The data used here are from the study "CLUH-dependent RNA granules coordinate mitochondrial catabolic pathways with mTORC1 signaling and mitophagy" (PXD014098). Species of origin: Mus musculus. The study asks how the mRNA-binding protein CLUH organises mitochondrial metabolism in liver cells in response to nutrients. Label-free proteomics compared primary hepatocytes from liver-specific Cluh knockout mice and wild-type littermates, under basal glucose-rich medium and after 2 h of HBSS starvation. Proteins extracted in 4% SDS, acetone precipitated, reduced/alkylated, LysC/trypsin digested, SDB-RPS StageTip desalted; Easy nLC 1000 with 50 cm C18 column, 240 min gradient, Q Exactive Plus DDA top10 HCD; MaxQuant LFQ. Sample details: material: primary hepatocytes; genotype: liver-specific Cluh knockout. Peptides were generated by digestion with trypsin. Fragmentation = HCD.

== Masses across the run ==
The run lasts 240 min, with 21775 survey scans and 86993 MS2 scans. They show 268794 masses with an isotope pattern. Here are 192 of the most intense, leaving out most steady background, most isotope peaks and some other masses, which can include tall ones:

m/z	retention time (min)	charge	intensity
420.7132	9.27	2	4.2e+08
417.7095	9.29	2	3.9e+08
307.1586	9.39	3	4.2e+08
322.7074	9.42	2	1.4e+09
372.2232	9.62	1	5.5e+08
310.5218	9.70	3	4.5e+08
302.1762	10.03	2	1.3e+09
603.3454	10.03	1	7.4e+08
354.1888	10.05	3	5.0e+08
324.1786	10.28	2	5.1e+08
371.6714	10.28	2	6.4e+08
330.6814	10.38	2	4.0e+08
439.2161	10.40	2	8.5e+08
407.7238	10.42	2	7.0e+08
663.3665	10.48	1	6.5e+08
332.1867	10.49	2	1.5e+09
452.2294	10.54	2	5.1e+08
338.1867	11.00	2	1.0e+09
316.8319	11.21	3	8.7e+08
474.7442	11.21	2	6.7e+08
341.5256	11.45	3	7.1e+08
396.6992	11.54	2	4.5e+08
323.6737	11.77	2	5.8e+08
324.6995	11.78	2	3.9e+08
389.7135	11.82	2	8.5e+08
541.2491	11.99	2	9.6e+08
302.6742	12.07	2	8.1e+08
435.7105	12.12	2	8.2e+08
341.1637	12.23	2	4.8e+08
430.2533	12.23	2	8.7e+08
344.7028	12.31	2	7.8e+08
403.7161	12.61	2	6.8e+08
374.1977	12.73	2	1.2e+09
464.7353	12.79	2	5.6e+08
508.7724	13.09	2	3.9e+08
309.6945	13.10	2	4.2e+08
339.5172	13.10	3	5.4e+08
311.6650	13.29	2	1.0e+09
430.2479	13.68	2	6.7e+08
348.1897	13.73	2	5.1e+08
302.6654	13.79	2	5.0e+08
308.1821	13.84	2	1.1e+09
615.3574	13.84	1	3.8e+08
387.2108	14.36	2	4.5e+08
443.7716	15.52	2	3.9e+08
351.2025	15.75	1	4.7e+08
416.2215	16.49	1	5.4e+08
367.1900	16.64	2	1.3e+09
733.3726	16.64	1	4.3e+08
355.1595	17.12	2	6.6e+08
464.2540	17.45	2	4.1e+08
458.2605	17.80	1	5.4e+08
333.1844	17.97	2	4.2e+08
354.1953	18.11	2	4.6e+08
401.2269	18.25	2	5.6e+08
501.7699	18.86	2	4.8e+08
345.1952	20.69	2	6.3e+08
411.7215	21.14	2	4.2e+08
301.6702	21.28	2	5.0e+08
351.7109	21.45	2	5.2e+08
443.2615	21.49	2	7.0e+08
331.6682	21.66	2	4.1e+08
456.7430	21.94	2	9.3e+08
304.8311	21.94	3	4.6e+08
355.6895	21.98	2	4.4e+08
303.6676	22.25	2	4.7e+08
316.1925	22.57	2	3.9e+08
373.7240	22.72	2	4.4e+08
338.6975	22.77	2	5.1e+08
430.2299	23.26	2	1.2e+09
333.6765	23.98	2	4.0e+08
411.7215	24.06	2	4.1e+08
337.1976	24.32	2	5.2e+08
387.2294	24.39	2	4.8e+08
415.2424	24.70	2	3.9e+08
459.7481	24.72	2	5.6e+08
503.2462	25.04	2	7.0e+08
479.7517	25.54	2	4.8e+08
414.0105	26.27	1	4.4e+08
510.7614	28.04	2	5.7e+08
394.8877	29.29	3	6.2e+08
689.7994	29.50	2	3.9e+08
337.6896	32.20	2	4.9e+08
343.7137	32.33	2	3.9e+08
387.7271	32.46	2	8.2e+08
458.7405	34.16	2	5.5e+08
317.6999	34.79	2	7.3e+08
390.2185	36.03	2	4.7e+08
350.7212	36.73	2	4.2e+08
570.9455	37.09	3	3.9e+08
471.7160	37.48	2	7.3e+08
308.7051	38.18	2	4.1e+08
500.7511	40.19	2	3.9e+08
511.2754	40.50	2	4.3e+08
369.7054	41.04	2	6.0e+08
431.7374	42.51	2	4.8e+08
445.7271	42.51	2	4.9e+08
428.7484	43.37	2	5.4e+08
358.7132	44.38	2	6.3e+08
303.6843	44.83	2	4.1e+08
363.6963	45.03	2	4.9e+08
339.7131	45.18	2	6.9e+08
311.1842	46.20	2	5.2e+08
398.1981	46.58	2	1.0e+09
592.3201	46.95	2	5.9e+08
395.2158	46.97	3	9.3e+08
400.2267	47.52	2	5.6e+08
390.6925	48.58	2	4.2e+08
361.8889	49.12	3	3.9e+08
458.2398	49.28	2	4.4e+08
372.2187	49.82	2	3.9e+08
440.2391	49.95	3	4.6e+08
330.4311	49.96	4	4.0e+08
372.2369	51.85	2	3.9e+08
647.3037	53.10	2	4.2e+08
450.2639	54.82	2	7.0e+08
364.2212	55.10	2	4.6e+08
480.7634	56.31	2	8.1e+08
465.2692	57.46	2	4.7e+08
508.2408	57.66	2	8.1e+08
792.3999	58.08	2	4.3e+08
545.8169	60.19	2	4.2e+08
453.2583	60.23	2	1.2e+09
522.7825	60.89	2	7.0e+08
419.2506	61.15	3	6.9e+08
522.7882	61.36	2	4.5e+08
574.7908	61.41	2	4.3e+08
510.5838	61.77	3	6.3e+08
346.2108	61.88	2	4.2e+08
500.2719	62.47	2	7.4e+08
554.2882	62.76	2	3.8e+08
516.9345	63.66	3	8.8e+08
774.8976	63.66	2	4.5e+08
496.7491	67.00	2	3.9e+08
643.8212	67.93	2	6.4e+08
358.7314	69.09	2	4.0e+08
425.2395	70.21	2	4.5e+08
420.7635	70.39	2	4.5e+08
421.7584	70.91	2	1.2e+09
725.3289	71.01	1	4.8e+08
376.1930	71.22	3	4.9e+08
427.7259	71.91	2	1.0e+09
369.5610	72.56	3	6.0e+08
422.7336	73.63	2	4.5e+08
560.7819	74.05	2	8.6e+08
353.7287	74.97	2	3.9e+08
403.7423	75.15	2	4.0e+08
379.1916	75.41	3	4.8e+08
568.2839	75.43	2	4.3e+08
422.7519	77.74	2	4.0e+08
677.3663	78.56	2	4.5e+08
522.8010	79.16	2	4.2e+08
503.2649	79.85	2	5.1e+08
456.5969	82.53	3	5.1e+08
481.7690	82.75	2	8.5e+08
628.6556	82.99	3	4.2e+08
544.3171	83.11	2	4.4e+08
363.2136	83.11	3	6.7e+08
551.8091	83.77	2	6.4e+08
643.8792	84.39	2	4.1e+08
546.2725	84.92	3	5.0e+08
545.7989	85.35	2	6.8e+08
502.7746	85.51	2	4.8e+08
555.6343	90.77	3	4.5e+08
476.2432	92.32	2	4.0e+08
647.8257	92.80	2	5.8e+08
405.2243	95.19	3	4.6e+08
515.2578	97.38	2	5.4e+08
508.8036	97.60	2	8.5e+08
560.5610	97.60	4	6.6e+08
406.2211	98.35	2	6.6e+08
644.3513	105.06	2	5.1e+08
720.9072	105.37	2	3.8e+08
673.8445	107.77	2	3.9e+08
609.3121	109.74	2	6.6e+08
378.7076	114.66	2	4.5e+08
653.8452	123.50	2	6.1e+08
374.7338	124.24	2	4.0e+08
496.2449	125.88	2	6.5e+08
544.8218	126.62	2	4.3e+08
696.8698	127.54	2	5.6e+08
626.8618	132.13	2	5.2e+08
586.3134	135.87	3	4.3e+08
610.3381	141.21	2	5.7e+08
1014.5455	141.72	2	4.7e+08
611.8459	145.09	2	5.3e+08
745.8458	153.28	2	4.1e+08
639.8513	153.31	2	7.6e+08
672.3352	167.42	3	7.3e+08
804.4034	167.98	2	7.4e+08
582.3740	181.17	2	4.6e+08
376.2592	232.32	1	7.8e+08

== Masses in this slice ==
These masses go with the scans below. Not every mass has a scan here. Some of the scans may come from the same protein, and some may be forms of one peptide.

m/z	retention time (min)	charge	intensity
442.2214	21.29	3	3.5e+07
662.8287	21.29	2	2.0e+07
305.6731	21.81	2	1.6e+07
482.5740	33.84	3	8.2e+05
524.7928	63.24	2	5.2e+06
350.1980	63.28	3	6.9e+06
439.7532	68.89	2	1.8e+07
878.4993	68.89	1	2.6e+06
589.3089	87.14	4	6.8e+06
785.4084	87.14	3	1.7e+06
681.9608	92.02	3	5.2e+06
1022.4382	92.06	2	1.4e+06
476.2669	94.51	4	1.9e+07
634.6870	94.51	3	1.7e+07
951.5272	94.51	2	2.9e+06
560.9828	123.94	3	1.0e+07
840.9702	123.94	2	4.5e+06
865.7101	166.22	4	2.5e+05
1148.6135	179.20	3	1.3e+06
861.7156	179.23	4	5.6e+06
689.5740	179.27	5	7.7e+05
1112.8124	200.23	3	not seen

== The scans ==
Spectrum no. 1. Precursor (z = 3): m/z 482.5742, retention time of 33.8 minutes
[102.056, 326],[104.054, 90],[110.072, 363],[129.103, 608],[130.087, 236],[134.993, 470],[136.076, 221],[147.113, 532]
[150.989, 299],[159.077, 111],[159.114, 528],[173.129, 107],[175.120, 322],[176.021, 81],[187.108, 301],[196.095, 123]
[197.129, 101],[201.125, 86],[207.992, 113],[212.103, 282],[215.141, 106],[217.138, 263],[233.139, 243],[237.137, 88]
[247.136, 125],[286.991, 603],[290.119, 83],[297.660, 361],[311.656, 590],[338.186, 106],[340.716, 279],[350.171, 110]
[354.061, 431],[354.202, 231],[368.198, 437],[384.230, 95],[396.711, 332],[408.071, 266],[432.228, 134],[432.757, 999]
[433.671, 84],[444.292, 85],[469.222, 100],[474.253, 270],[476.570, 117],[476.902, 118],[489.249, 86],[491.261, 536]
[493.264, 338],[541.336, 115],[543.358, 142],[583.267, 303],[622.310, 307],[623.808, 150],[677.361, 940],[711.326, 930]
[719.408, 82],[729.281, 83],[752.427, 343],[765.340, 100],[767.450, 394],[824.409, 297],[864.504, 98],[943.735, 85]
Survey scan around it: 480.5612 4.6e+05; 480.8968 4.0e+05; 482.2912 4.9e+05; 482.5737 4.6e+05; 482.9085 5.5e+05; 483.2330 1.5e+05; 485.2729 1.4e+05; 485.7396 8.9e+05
Top candidate: AQRHELGANMYR - almost certain
Assignments:
immonium E 102.056
immonium M 104.054
immonium H 110.072
immonium Y 136.076
y(1) 175.120
b(4)^2+ 247.136
b(5)^2+ 311.656
y(2) 338.186
b(6)^2+ 368.198
b(7)^2+ 396.711
b(8)^2+ 432.228
y(3) 469.222
p-18^3+ 476.570
p-17^3+ 476.902
b(9)^2+ 489.249
b(4) 493.264
y(4) 583.267
b(5) 622.310
y(10)^2+ 623.808
y(6) 711.326
y(7) 824.409

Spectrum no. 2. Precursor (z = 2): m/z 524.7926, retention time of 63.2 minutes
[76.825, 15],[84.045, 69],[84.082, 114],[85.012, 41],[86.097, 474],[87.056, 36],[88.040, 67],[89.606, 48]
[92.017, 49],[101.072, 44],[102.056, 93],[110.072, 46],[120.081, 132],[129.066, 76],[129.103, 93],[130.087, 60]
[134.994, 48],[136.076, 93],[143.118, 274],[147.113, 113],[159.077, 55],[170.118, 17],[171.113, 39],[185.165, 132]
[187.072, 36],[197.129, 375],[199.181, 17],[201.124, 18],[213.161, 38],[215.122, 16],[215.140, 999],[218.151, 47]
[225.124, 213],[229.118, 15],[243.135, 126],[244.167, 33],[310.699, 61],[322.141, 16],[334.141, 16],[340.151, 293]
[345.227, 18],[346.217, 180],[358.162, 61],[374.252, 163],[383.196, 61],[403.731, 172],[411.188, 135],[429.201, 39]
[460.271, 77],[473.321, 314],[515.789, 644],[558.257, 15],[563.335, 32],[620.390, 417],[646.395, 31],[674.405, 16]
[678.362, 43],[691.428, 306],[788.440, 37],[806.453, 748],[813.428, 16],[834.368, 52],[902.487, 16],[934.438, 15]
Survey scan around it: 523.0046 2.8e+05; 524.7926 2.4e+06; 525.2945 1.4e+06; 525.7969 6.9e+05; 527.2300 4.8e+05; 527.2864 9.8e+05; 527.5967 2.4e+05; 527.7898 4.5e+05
Top candidate: EIDAFVRAK - almost certain
Assignments:
immonium E-18 84.045
immonium K-17 84.082
immonium L/I 86.097
immonium D 88.040
a(1) 102.056
immonium F 120.081
y(1)-18 129.103
y(1)-17 130.087
y(1) 147.113
internal DA-28 159.077
internal DA 187.072
y(2)-17 201.124
a(2) 215.140
y(2) 218.151
b(2)-18 225.124
internal ID 229.118
b(2) 243.135
y(5)^2+ 310.699
internal DAF 334.141
b(3)-18 340.151
y(6)^2+ 346.217
b(3) 358.162
y(3) 374.252
y(7)^2+ 403.731
b(4)-18 411.188
b(4) 429.201
y(8)^2+ 460.271
y(4) 473.321
p-18^2+ 515.789
b(5)-18 558.257
y(5) 620.390
y(6)-17 674.405
y(6) 691.428
y(7)-18 788.440
y(7) 806.453
b(7)-18 813.428

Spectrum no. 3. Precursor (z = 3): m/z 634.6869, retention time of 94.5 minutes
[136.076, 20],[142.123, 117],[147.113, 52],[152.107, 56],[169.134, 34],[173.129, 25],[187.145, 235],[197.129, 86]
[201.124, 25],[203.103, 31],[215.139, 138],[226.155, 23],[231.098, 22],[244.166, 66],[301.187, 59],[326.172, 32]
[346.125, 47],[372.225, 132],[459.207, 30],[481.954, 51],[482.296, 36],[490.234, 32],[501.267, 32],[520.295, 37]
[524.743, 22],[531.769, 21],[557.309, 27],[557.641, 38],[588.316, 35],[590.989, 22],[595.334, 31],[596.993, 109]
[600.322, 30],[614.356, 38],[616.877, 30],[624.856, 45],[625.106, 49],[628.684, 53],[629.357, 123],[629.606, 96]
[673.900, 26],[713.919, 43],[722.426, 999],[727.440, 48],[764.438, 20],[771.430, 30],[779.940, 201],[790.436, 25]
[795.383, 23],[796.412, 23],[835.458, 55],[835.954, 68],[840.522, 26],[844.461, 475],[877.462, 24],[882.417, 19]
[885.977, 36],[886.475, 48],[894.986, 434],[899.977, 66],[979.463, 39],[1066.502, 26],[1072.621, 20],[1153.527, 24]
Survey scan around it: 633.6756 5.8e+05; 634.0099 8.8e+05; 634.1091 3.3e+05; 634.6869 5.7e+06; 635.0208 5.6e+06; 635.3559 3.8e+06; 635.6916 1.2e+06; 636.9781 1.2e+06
Top candidate: LTEDPNHRVLLLEAGPK - almost certain
Assignments:
y(1) 147.113
a(2) 187.145
b(2)-18 197.129
internal TE-28 203.103
b(2) 215.139
y(2)-18 226.155
internal TE 231.098
y(2) 244.166
y(3) 301.187
b(3)-18 326.172
internal TED 346.125
y(4) 372.225
b(4) 459.207
y(5) 501.267
y(14)^3+ 520.295
b(9)^2+ 531.769
b(10)^2+ 588.316
y(16)^3+ 596.993
y(6) 614.356
y(11)^2+ 616.877
p-18^3+ 628.684
y(12)^2+ 673.900
y(13)-17^2+ 713.919
y(13)^2+ 722.426
y(7) 727.440
y(14)-17^2+ 771.430
y(14)^2+ 779.940
y(15)-18^2+ 835.458
y(15)-17^2+ 835.954
y(8) 840.522
y(15)^2+ 844.461
y(16)-18^2+ 885.977
y(16)-17^2+ 886.475
y(16)^2+ 894.986

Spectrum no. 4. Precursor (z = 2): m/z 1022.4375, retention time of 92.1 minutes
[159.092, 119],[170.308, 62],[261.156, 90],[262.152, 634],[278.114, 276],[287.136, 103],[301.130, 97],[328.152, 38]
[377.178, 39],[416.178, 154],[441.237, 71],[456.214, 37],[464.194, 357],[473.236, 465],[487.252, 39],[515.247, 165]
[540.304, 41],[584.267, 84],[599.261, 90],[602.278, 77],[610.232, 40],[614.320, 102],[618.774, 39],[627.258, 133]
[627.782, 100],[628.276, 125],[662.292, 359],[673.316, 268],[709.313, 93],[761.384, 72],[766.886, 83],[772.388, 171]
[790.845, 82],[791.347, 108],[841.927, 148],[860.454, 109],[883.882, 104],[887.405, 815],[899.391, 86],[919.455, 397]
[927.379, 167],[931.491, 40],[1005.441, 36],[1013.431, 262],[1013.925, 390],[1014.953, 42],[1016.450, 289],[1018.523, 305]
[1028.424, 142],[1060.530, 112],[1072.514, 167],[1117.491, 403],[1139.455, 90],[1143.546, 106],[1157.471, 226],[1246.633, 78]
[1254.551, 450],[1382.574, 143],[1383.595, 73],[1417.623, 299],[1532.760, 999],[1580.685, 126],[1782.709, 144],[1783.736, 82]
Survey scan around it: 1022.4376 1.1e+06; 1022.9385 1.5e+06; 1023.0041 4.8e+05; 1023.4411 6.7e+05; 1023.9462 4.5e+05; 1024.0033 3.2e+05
Top candidate: YNWYYHTEPQPGMDSR - almost certain
Assignments:
immonium W 159.092
y(2) 262.152
b(2) 278.114
internal NW 301.130
internal TEP 328.152
y(3) 377.178
b(3) 464.194
a(4) 599.261
b(4)-17 610.232
y(11)-18^2+ 618.774
b(4) 627.258
y(11)^2+ 627.782
y(6) 662.292
y(12)^2+ 709.313
y(13)^2+ 790.845
y(13)^2+ iso1 791.347
y(14)^2+ 883.882
y(8) 887.405
a(6) 899.391
b(6) 927.379
p-18^2+ 1013.431
p-17^2+ 1013.925
y(9) 1016.450
b(7) 1028.424
y(10) 1117.491
b(8)-18 1139.455
b(8) 1157.471
y(11) 1254.551
b(10) 1382.574
y(12) 1417.623
y(13) 1580.685
b(14) 1782.709

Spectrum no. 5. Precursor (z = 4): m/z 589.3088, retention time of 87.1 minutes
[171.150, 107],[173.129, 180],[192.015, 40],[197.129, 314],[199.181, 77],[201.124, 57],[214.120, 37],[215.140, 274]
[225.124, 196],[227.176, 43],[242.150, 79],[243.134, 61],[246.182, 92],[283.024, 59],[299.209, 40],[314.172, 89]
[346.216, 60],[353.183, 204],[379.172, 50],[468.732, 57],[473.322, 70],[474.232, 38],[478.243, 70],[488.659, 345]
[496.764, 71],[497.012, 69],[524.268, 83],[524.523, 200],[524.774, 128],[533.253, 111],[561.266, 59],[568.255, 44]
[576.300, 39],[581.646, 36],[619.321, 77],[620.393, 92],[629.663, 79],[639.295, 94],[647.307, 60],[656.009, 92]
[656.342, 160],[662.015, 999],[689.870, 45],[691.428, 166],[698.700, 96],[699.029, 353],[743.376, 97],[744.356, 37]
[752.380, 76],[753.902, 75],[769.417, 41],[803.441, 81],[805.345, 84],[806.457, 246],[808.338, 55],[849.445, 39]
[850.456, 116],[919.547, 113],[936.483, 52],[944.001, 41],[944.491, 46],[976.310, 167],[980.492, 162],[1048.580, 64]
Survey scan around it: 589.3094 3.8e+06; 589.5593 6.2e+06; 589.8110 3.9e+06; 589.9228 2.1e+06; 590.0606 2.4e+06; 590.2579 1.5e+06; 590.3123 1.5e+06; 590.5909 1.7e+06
Relative to scan 2, this peptide measures about 1305.64 Da heavier. Recurring here: that scan's b(2), y(4), y(5), y(6), y(6)^2+ and y(7).
Top candidate: ELQPGSHVQSDKEIDAFVRAK - almost certain
Assignments:
y(2)-17 201.124
a(2) 215.140
b(2)-18 225.124
internal LQ 242.150
b(2) 243.134
y(6)^2+ 346.216
b(3)-18 353.183
internal PGSH 379.172
y(4) 473.322
internal PGSHV 478.243
y(18)^4+ 496.764
y(18)^4+ iso1 497.012
y(15)^3+ 581.646
y(5) 620.393
y(17)^3+ 629.663
y(18)^3+ 662.015
y(12)^2+ 689.870
y(6) 691.428
y(13)^2+ 753.902
y(14)^2+ 803.441
y(7) 806.457
y(8) 919.547
y(17)^2+ 944.001
y(9) 1048.580

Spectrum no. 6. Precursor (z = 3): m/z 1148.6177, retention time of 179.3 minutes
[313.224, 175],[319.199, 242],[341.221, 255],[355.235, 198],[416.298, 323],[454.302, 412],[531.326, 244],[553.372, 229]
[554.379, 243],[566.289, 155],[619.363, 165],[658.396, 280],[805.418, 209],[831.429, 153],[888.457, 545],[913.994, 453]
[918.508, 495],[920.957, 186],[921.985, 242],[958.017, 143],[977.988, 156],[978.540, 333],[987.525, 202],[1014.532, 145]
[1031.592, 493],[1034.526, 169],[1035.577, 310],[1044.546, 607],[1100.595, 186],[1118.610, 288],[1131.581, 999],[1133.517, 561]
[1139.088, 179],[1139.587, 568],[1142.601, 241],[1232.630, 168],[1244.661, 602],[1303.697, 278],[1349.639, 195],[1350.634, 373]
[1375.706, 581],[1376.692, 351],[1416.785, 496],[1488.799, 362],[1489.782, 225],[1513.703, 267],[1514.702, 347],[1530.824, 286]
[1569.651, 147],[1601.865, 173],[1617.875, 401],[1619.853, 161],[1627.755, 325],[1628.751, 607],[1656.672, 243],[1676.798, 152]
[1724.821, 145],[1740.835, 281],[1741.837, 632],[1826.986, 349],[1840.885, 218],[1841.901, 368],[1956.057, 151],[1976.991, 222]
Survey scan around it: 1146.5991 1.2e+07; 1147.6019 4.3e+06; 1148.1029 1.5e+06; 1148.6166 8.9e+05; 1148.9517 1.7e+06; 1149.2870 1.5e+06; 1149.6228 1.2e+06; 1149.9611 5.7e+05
Top candidate: AYVSREVILSGGAINSPQLLMLSGVGNADDLRK - almost certain
Assignments:
internal QLL 355.235
y(3) 416.298
y(4) 531.326
y(11)^2+ 566.289
b(7) 805.418
y(7) 831.429
y(8) 888.457
y(17)^2+ 913.994
b(8) 918.508
b(18)^2+ 921.985
b(19)^2+ 978.540
y(9) 987.525
y(19)^2+ 1014.532
b(9) 1031.592
y(10) 1044.546
b(21)^2+ 1100.595
b(10) 1118.610
y(11) 1131.581
p-18^3+ 1142.601
y(12) 1244.661
b(13) 1303.697
y(13) 1375.706
b(14) 1416.785
y(14) 1488.799
b(15) 1530.824
y(15) 1601.865
b(16) 1617.875
y(17) 1826.986
b(19) 1956.057

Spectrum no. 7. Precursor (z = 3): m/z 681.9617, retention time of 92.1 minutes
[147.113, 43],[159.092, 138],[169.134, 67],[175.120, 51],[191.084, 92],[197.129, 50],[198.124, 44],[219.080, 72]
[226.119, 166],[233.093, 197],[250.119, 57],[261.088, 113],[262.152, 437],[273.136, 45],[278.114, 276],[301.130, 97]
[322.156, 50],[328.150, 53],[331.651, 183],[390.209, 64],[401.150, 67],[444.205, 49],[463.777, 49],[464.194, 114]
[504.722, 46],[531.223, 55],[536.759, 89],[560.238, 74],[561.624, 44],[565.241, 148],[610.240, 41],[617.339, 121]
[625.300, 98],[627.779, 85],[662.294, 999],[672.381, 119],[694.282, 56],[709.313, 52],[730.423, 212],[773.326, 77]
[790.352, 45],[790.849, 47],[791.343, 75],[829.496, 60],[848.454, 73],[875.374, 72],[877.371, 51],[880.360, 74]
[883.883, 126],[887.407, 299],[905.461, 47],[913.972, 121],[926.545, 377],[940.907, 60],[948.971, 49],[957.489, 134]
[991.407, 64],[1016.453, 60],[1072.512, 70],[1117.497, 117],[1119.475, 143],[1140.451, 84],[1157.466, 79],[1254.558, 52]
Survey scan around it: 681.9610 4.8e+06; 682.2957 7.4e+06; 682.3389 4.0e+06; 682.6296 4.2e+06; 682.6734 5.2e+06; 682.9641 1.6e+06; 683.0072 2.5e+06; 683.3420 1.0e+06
Same neutral mass as scan 4, in a different charge state and at about the same time. The peaks in common include scan 4's y(8), y(9), y(10), y(11), y(11)^2+, y(12)^2+, y(13)^2+ and y(14)^2+.
Top candidate: YNWYYHTEPQPGMDSR - almost certain
Assignments:
immonium W 159.092
y(1) 175.120
internal PQ-28 198.124
internal PQ 226.119
a(2) 250.119
b(2)-17 261.088
y(2) 262.152
internal NW-28 273.136
b(2) 278.114
internal NW 301.130
internal TEP 328.150
y(6)^2+ 331.651
internal PGMD 401.150
y(8)^2+ 444.205
b(3) 464.194
internal YHTE 531.223
y(5) 565.241
y(11)^2+ 627.779
y(6) 662.294
y(12)^2+ 709.313
y(7)-17 773.326
y(7) 790.352
y(13)^2+ 790.849
y(14)-17^2+ 875.374
y(14)^2+ 883.883
y(8) 887.407
y(15)^2+ 940.907
y(9) 1016.453
y(10) 1117.497
b(8)-17 1140.451
b(8) 1157.466
y(11) 1254.558

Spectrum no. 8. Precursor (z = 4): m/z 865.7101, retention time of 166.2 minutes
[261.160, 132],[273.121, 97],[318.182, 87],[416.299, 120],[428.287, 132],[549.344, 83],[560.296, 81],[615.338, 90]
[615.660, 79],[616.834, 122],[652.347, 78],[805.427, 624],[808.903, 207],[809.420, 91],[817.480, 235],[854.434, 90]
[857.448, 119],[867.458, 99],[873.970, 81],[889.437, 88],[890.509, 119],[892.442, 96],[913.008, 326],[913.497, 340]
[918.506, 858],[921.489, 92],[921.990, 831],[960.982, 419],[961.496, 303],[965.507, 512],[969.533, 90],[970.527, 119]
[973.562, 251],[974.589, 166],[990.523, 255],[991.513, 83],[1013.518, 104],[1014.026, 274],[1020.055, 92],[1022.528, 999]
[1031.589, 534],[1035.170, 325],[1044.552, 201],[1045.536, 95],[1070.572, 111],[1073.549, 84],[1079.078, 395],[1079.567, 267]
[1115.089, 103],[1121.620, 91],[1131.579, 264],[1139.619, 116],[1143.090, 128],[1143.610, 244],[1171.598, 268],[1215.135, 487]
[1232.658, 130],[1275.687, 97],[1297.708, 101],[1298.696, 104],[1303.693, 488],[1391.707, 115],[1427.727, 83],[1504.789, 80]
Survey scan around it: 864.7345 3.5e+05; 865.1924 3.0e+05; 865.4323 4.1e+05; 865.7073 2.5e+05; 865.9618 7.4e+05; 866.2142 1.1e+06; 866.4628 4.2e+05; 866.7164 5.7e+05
Against scan 6, the neutral mass is about 15.98 Da heavier. The peaks in common include scan 6's b(7), b(8), b(9), b(13), b(18)^2+, y(3), y(10) and y(11). Shifted by that mass, divided by the ion's charge: scan 6's y(13) to 1391.707, y(14) to 1504.789, y(19)^2+ to 1022.528.
Top candidate: AYVSREVILSGGAINSPQLLM(ox)LSGVGNADDLRK - almost certain
Assignments:
internal SGGA 273.121
y(3) 416.299
b(12)^2+ 616.834
b(13)^2+ 652.347
b(7) 805.427
b(16)^2+ 809.420
a(8) 890.509
b(8) 918.506
b(18)^2+ 921.990
y(18)^2+ 965.507
b(19)-18^2+ 969.533
y(19)-18^2+ 1013.518
y(19)-17^2+ 1014.026
y(19)^2+ 1022.528
b(9) 1031.589
y(10) 1044.552
y(20)-17^2+ 1070.572
y(20)^2+ 1079.078
y(11) 1131.579
y(23)-64^2+ 1139.619
y(22)^2+ 1143.090
y(23)^2+ 1171.598
y(24)^2+ 1215.135
b(12) 1232.658
b(13) 1303.693
y(13) 1391.707
y(14) 1504.789

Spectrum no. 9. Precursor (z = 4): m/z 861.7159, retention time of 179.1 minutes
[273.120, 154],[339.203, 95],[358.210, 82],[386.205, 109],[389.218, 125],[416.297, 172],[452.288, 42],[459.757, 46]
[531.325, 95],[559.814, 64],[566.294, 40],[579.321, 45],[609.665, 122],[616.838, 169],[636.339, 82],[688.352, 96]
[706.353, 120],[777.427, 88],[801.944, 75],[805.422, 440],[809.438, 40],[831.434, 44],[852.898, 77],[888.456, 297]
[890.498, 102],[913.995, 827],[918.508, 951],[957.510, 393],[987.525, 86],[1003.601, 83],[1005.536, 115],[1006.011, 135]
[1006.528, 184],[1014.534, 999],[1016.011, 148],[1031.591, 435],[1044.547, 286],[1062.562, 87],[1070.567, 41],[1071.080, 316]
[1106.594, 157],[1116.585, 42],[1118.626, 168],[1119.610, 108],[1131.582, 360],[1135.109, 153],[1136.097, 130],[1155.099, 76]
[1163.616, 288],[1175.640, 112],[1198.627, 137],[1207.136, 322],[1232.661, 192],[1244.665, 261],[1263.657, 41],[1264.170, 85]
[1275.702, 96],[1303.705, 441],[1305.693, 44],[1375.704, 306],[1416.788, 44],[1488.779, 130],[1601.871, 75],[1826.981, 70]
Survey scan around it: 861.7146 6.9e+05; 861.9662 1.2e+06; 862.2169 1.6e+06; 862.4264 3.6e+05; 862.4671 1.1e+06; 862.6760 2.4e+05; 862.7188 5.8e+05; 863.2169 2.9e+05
Same neutral mass as scan 6, in a different charge state and at about the same time. The peaks in common include that scan's y(11)^2+, y(12), y(13), y(14), y(15), y(17), y(17)^2+ and y(19)^2+.
Top candidate: AYVSREVILSGGAINSPQLLMLSGVGNADDLRK - almost certain
Assignments:
internal SGGA 273.120
internal PQL 339.203
internal AINS 386.205
y(3) 416.297
internal PQLL 452.288
b(8)^2+ 459.757
y(4) 531.325
b(10)^2+ 559.814
y(11)^2+ 566.294
b(11)-18^2+ 579.321
y(17)^3+ 609.665
b(12)^2+ 616.838
y(13)^2+ 688.352
b(6) 706.353
a(7) 777.427
b(7) 805.422
b(16)^2+ 809.438
y(7) 831.434
y(8) 888.456
y(17)^2+ 913.995
b(8) 918.508
y(18)^2+ 957.510
y(9) 987.525
a(9) 1003.601
y(19)-18^2+ 1005.536
y(19)-17^2+ 1006.011
y(19)^2+ 1014.534
b(9) 1031.591
y(10) 1044.547
y(20)-17^2+ 1062.562
y(20)^2+ 1071.080
y(21)^2+ 1106.594
b(10) 1118.626
y(11) 1131.582
y(22)^2+ 1135.109
y(23)-17^2+ 1155.099
y(23)^2+ 1163.616
b(11) 1175.640
y(24)-17^2+ 1198.627
y(24)^2+ 1207.136
b(12) 1232.661
y(12) 1244.665
a(13) 1275.702
b(13) 1303.705
y(13) 1375.704
b(14) 1416.788
y(14) 1488.779
y(15) 1601.871
y(17) 1826.981

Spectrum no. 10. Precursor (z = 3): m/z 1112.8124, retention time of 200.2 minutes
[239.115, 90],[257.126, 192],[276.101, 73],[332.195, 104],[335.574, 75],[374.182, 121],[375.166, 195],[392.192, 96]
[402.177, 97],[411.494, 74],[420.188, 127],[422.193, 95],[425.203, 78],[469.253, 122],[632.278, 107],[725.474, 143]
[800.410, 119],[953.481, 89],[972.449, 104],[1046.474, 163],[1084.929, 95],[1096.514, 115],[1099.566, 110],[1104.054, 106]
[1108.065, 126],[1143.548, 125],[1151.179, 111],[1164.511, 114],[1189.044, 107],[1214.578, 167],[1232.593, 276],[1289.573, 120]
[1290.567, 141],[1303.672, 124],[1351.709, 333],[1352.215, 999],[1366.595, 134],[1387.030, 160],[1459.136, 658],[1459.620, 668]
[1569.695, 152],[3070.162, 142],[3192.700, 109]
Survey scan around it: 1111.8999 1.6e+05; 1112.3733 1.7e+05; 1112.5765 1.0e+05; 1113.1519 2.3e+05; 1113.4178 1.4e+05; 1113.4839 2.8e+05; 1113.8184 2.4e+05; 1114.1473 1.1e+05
Top candidate: QAGYPFTEDMNGFQQEGFGWMDMTVHQGK - highly likely
Assignments:
b(3)-18 239.115
b(3) 257.126
y(3) 332.195
y(7)-17^2+ 392.192
b(4)-18 402.177
b(4) 420.188
y(4) 469.253
y(7) 800.410
y(9) 1046.474
y(20)^2+ 1164.511
y(11) 1289.573
y(11) iso1 1290.567
y(25)^2+ 1459.136

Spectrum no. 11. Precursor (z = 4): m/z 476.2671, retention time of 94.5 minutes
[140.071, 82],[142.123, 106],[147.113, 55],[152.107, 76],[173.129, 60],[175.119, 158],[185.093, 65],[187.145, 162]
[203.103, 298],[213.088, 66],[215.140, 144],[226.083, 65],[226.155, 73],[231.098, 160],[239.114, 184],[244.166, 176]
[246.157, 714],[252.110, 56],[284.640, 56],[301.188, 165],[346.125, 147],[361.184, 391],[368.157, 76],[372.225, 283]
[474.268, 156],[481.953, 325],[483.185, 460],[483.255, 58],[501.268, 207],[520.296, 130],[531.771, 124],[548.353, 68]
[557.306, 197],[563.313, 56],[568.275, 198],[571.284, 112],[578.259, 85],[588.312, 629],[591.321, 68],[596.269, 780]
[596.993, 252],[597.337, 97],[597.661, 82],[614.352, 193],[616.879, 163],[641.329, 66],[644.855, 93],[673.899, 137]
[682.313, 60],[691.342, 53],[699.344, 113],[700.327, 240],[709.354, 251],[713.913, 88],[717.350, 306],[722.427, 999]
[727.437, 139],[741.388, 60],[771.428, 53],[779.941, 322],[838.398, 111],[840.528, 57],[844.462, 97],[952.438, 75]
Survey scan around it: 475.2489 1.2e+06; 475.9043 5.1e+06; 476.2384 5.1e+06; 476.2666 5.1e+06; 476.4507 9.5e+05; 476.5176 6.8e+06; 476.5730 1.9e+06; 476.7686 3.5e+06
The same neutral mass as scan 3, at another charge and at about the same time. Recurring here: that scan's y(8), y(11)^2+, y(12)^2+, y(13)^2+, y(14)^2+, y(14)^3+, y(15)^2+ and y(16)^3+.
Top candidate: LTEDPNHRVLLLEAGPK - almost certain
Assignments:
y(1) 147.113
internal DP-28 185.093
a(2) 187.145
internal TE-28 203.103
internal DP 213.088
b(2) 215.140
y(2)-18 226.155
internal TE 231.098
y(2) 244.166
internal NH 252.110
y(3) 301.188
internal TED 346.125
y(4) 372.225
y(13)^3+ 481.953
y(5)-18 483.255
y(5) 501.268
y(14)^3+ 520.296
b(9)^2+ 531.771
y(10)^2+ 548.353
y(15)^3+ 563.313
b(10)^2+ 588.312
y(16)^3+ 596.993
y(6) 614.352
y(11)^2+ 616.879
b(11)^2+ 644.855
y(12)^2+ 673.899
y(13)-17^2+ 713.913
y(13)^2+ 722.427
y(7) 727.437
y(14)-17^2+ 771.428
y(14)^2+ 779.941
y(8) 840.528
y(15)^2+ 844.462
Likely co-fragmented peptide: THEDILENLDAR (3+), giving y(1) 175.119, b(2) 239.114, y(2) 246.157, y(3) 361.184, b(3) 368.157, y(4) 474.268, b(4) 483.185, b(5) 596.269, b(6) 709.354, y(6) 717.350, b(7) 838.398, b(8) 952.438

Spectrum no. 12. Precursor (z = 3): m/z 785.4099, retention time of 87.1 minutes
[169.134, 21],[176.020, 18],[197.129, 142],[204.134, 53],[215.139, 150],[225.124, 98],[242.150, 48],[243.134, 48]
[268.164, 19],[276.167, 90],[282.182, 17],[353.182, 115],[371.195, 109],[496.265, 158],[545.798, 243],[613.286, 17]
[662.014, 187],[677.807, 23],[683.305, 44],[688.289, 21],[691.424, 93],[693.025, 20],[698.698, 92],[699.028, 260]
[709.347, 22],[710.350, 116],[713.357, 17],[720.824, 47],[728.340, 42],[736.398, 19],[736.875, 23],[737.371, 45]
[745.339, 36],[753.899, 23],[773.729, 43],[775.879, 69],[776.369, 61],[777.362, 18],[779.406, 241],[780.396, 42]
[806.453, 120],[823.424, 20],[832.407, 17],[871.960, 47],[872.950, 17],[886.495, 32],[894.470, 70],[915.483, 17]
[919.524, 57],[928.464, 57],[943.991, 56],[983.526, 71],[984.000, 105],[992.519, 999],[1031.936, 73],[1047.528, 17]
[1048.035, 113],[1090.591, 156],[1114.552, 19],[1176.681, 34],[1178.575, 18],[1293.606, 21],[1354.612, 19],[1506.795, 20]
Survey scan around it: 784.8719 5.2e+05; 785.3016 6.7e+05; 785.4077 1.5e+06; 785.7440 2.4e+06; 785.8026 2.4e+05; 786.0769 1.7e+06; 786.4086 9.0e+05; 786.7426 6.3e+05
Same neutral mass as scan 5, in a different charge state and at about the same time. The peaks in common include that scan's b(2), y(6), y(7), y(13)^2+, y(17)^2+ and y(18)^3+.
Top candidate: ELQPGSHVQSDKEIDAFVRAK - almost certain
Assignments:
a(2) 215.139
b(2)-18 225.124
internal LQ 242.150
b(2) 243.134
b(3)-18 353.182
b(3) 371.195
y(18)^3+ 662.014
y(6) 691.424
b(13)-18^2+ 709.347
y(13)^2+ 753.899
p-18^3+ 779.406
y(7) 806.453
b(15)^2+ 832.407
y(15)^2+ 871.960
y(16)^2+ 915.483
y(8) 919.524
y(17)^2+ 943.991
y(18)-18^2+ 983.526
y(18)-17^2+ 984.000
y(18)^2+ 992.519
y(19)-18^2+ 1047.528
y(19)-17^2+ 1048.035
y(10) 1176.681
y(13) 1506.795

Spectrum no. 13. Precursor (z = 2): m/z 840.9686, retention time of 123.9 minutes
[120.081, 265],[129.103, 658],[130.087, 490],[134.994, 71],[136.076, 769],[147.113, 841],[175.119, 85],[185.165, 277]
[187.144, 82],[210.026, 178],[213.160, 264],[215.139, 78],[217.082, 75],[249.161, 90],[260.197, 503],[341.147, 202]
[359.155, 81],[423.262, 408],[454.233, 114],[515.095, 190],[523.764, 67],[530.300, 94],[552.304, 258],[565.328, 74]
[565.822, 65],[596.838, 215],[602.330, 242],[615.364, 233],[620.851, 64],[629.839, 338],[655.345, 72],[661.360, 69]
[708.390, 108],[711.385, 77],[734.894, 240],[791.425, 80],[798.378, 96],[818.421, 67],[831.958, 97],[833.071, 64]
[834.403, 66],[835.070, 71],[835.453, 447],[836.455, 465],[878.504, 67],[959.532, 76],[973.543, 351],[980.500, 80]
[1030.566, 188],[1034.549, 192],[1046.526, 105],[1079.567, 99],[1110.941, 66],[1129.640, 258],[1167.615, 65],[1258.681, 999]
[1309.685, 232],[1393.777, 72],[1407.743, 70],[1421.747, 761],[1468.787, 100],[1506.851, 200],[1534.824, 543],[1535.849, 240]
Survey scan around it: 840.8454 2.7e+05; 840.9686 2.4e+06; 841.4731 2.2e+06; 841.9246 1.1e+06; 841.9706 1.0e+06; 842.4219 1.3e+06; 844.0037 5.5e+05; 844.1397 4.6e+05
Top candidate: VLFEGTRAVGVEYIK - almost certain
Assignments:
immonium F 120.081
y(1)-18 129.103
y(1)-17 130.087
immonium Y 136.076
y(1) 147.113
a(2) 185.165
b(2) 213.160
y(2) 260.197
y(3) 423.262
y(4) 552.304
b(11)^2+ 565.328
y(11)^2+ 596.838
b(12)^2+ 629.839
y(12)^2+ 661.360
y(6) 708.390
b(13)^2+ 711.385
y(13)^2+ 734.894
p-18^2+ 831.958
y(8) 878.504
b(9) 973.543
b(10) 1030.566
b(11) 1129.640
b(12) 1258.681
b(13) 1421.747
y(13) 1468.787
b(14) 1534.824

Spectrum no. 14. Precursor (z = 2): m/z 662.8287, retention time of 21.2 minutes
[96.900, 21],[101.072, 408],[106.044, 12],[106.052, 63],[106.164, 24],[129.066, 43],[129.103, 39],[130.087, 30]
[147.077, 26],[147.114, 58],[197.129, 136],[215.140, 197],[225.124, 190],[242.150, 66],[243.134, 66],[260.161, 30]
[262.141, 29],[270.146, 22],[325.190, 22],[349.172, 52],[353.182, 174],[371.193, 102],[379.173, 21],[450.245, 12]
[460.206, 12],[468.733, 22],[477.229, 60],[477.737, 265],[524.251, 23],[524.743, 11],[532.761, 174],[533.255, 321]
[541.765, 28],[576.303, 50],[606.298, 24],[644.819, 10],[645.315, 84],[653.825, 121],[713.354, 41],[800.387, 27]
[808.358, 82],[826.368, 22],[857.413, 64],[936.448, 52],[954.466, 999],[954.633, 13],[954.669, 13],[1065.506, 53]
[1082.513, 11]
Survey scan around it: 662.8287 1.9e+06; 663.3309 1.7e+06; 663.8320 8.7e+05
Against scan 12, this peptide measures about 1029.57 Da lighter. Shared peaks include that scan's b(2) and b(3). Shifted by that mass, divided by the ion's charge: that scan's y(10) to 147.114 (y(1) here), y(13) to 477.229 (y(4) here), y(18)^2+ to 477.737 (y(9)^2+ here).
Top candidate: ELQPGSHVQSDK - almost certain
Assignments:
immonium Q 101.072
y(1)-18 129.103
y(1)-17 130.087
y(1) 147.114
a(2) 215.140
b(2)-18 225.124
internal LQ 242.150
b(2) 243.134
y(2) 262.141
y(3) 349.172
b(3)-18 353.182
b(3) 371.193
internal PGSH 379.173
y(4)-17 460.206
y(9)-18^2+ 468.733
y(4) 477.229
y(9)^2+ 477.737
y(10)-18^2+ 532.761
y(10)-17^2+ 533.255
y(10)^2+ 541.765
y(5) 576.303
internal PGSHVQ 606.298
p-18^2+ 653.825
y(6) 713.354
y(7) 800.387
y(8) 857.413
y(9)-18 936.448
y(9) 954.466
y(10)-17 1065.506
y(10) 1082.513

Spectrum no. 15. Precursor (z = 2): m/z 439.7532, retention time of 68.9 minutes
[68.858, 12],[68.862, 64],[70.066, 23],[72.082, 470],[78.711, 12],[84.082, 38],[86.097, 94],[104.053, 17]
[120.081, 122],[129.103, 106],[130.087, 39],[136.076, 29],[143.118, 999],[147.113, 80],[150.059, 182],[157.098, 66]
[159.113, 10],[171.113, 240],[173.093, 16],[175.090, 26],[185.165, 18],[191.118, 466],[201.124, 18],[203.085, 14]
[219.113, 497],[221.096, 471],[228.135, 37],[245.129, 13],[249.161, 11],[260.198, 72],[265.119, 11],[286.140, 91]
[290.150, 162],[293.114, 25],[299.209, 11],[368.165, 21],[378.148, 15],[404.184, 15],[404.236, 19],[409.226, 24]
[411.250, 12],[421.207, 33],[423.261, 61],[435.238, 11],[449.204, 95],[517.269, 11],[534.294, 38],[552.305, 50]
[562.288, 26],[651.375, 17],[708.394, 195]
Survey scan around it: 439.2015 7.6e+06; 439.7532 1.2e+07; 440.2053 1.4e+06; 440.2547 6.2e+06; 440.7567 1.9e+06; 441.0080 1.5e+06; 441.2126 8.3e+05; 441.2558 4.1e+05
Compared with scan 13, this peptide measures about 802.43 Da lighter. The peaks in common include that scan's y(1), y(2), y(3), y(4) and y(6). Moved by the same mass: scan 13's b(9) to 171.113 (b(2) here), b(10) to 228.135 (b(3) here).
Top candidate: AVGVEYIK - almost certain
Assignments:
immonium V 72.082
immonium K-17 84.082
immonium L/I 86.097
y(1)-18 129.103
y(1)-17 130.087
immonium Y 136.076
a(2) 143.118
y(1) 147.113
internal VG 157.098
b(2) 171.113
b(3) 228.135
y(2) 260.198
internal EY-28 265.119
internal GVE 286.140
internal EY 293.114
y(7)^2+ 404.236
y(3) 423.261
internal GVEY 449.204
y(4)-18 534.294
y(4) 552.305
y(5) 651.375
y(6) 708.394

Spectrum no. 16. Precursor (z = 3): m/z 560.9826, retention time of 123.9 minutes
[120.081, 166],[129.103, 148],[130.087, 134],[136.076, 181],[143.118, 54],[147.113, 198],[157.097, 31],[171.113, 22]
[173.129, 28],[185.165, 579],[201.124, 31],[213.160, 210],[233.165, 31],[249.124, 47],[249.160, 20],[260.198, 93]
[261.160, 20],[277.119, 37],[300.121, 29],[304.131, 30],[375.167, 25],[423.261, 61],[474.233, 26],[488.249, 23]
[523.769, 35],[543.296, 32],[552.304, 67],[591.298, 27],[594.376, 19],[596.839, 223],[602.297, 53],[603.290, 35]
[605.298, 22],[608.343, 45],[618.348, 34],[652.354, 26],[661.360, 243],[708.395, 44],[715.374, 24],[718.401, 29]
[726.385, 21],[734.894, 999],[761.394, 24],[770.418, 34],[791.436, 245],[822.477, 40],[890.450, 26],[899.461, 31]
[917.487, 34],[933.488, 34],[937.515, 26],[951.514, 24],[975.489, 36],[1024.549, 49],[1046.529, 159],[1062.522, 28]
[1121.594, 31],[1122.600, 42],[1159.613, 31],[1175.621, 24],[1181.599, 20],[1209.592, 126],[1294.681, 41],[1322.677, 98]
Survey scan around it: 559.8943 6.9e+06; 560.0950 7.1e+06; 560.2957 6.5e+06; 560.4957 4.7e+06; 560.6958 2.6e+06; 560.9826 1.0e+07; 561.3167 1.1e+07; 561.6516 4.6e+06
The same neutral mass as scan 13, in a different charge state and at about the same time. The peaks in common include that scan's y(1), y(2), y(3), y(4), y(6), y(11)^2+, y(12)^2+ and y(13)^2+.
Top candidate: VLFEGTRAVGVEYIK - almost certain
Assignments:
immonium F 120.081
y(1)-18 129.103
y(1)-17 130.087
immonium Y 136.076
internal AV-28 143.118
y(1) 147.113
internal VG 157.097
internal AV 171.113
a(2) 185.165
b(2) 213.160
internal LF-28 233.165
internal FE-28 249.124
y(2) 260.198
internal LF 261.160
internal FE 277.119
y(3) 423.261
y(4) 552.304
y(11)^2+ 596.839
y(12)-18^2+ 652.354
y(12)^2+ 661.360
y(6) 708.395
y(13)-17^2+ 726.385
y(13)^2+ 734.894
y(14)^2+ 791.436

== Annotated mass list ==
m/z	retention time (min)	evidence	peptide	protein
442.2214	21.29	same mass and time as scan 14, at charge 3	ELQPGSHVQSDK	Chdh
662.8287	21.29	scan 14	ELQPGSHVQSDK	Chdh
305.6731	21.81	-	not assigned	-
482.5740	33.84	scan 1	AQRHELGANMYR	Chdh
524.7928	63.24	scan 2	EIDAFVRAK	Chdh
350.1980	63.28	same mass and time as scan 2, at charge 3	EIDAFVRAK	Chdh
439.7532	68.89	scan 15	AVGVEYIK	Chdh
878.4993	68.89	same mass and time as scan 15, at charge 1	AVGVEYIK	Chdh
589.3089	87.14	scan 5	ELQPGSHVQSDKEIDAFVRAK	Chdh
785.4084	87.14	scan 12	ELQPGSHVQSDKEIDAFVRAK	Chdh
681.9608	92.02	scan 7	YNWYYHTEPQPGMDSR	Chdh
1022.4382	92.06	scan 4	YNWYYHTEPQPGMDSR	Chdh
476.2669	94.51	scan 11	LTEDPNHRVLLLEAGPK	Chdh
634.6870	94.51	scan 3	LTEDPNHRVLLLEAGPK	Chdh
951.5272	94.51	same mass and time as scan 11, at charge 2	LTEDPNHRVLLLEAGPK	Chdh
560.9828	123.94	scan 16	VLFEGTRAVGVEYIK	Chdh
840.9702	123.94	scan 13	VLFEGTRAVGVEYIK	Chdh
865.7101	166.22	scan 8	AYVSREVILSGGAINSPQLLM(ox)LSGVGNADDLRK	Chdh
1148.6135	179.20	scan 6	AYVSREVILSGGAINSPQLLMLSGVGNADDLRK	Chdh
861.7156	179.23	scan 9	AYVSREVILSGGAINSPQLLMLSGVGNADDLRK	Chdh
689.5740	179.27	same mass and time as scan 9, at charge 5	AYVSREVILSGGAINSPQLLMLSGVGNADDLRK	Chdh
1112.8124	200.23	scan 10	QAGYPFTEDMNGFQQEGFGWMDMTVHQGK	Chdh

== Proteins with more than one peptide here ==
- Scans 1, 2, 3, 4, 5, 6, 7, 8, 9, 10, 11, 12, 13, 14, 15 and 16: 10 peptides of Choline dehydrogenase, mitochondrial (Chdh, Q8BJ64). These scans cover residues 61-77, 105-120, 172-183, 210-238, 267-281, 288-320 and 487-507 of its 596 residues.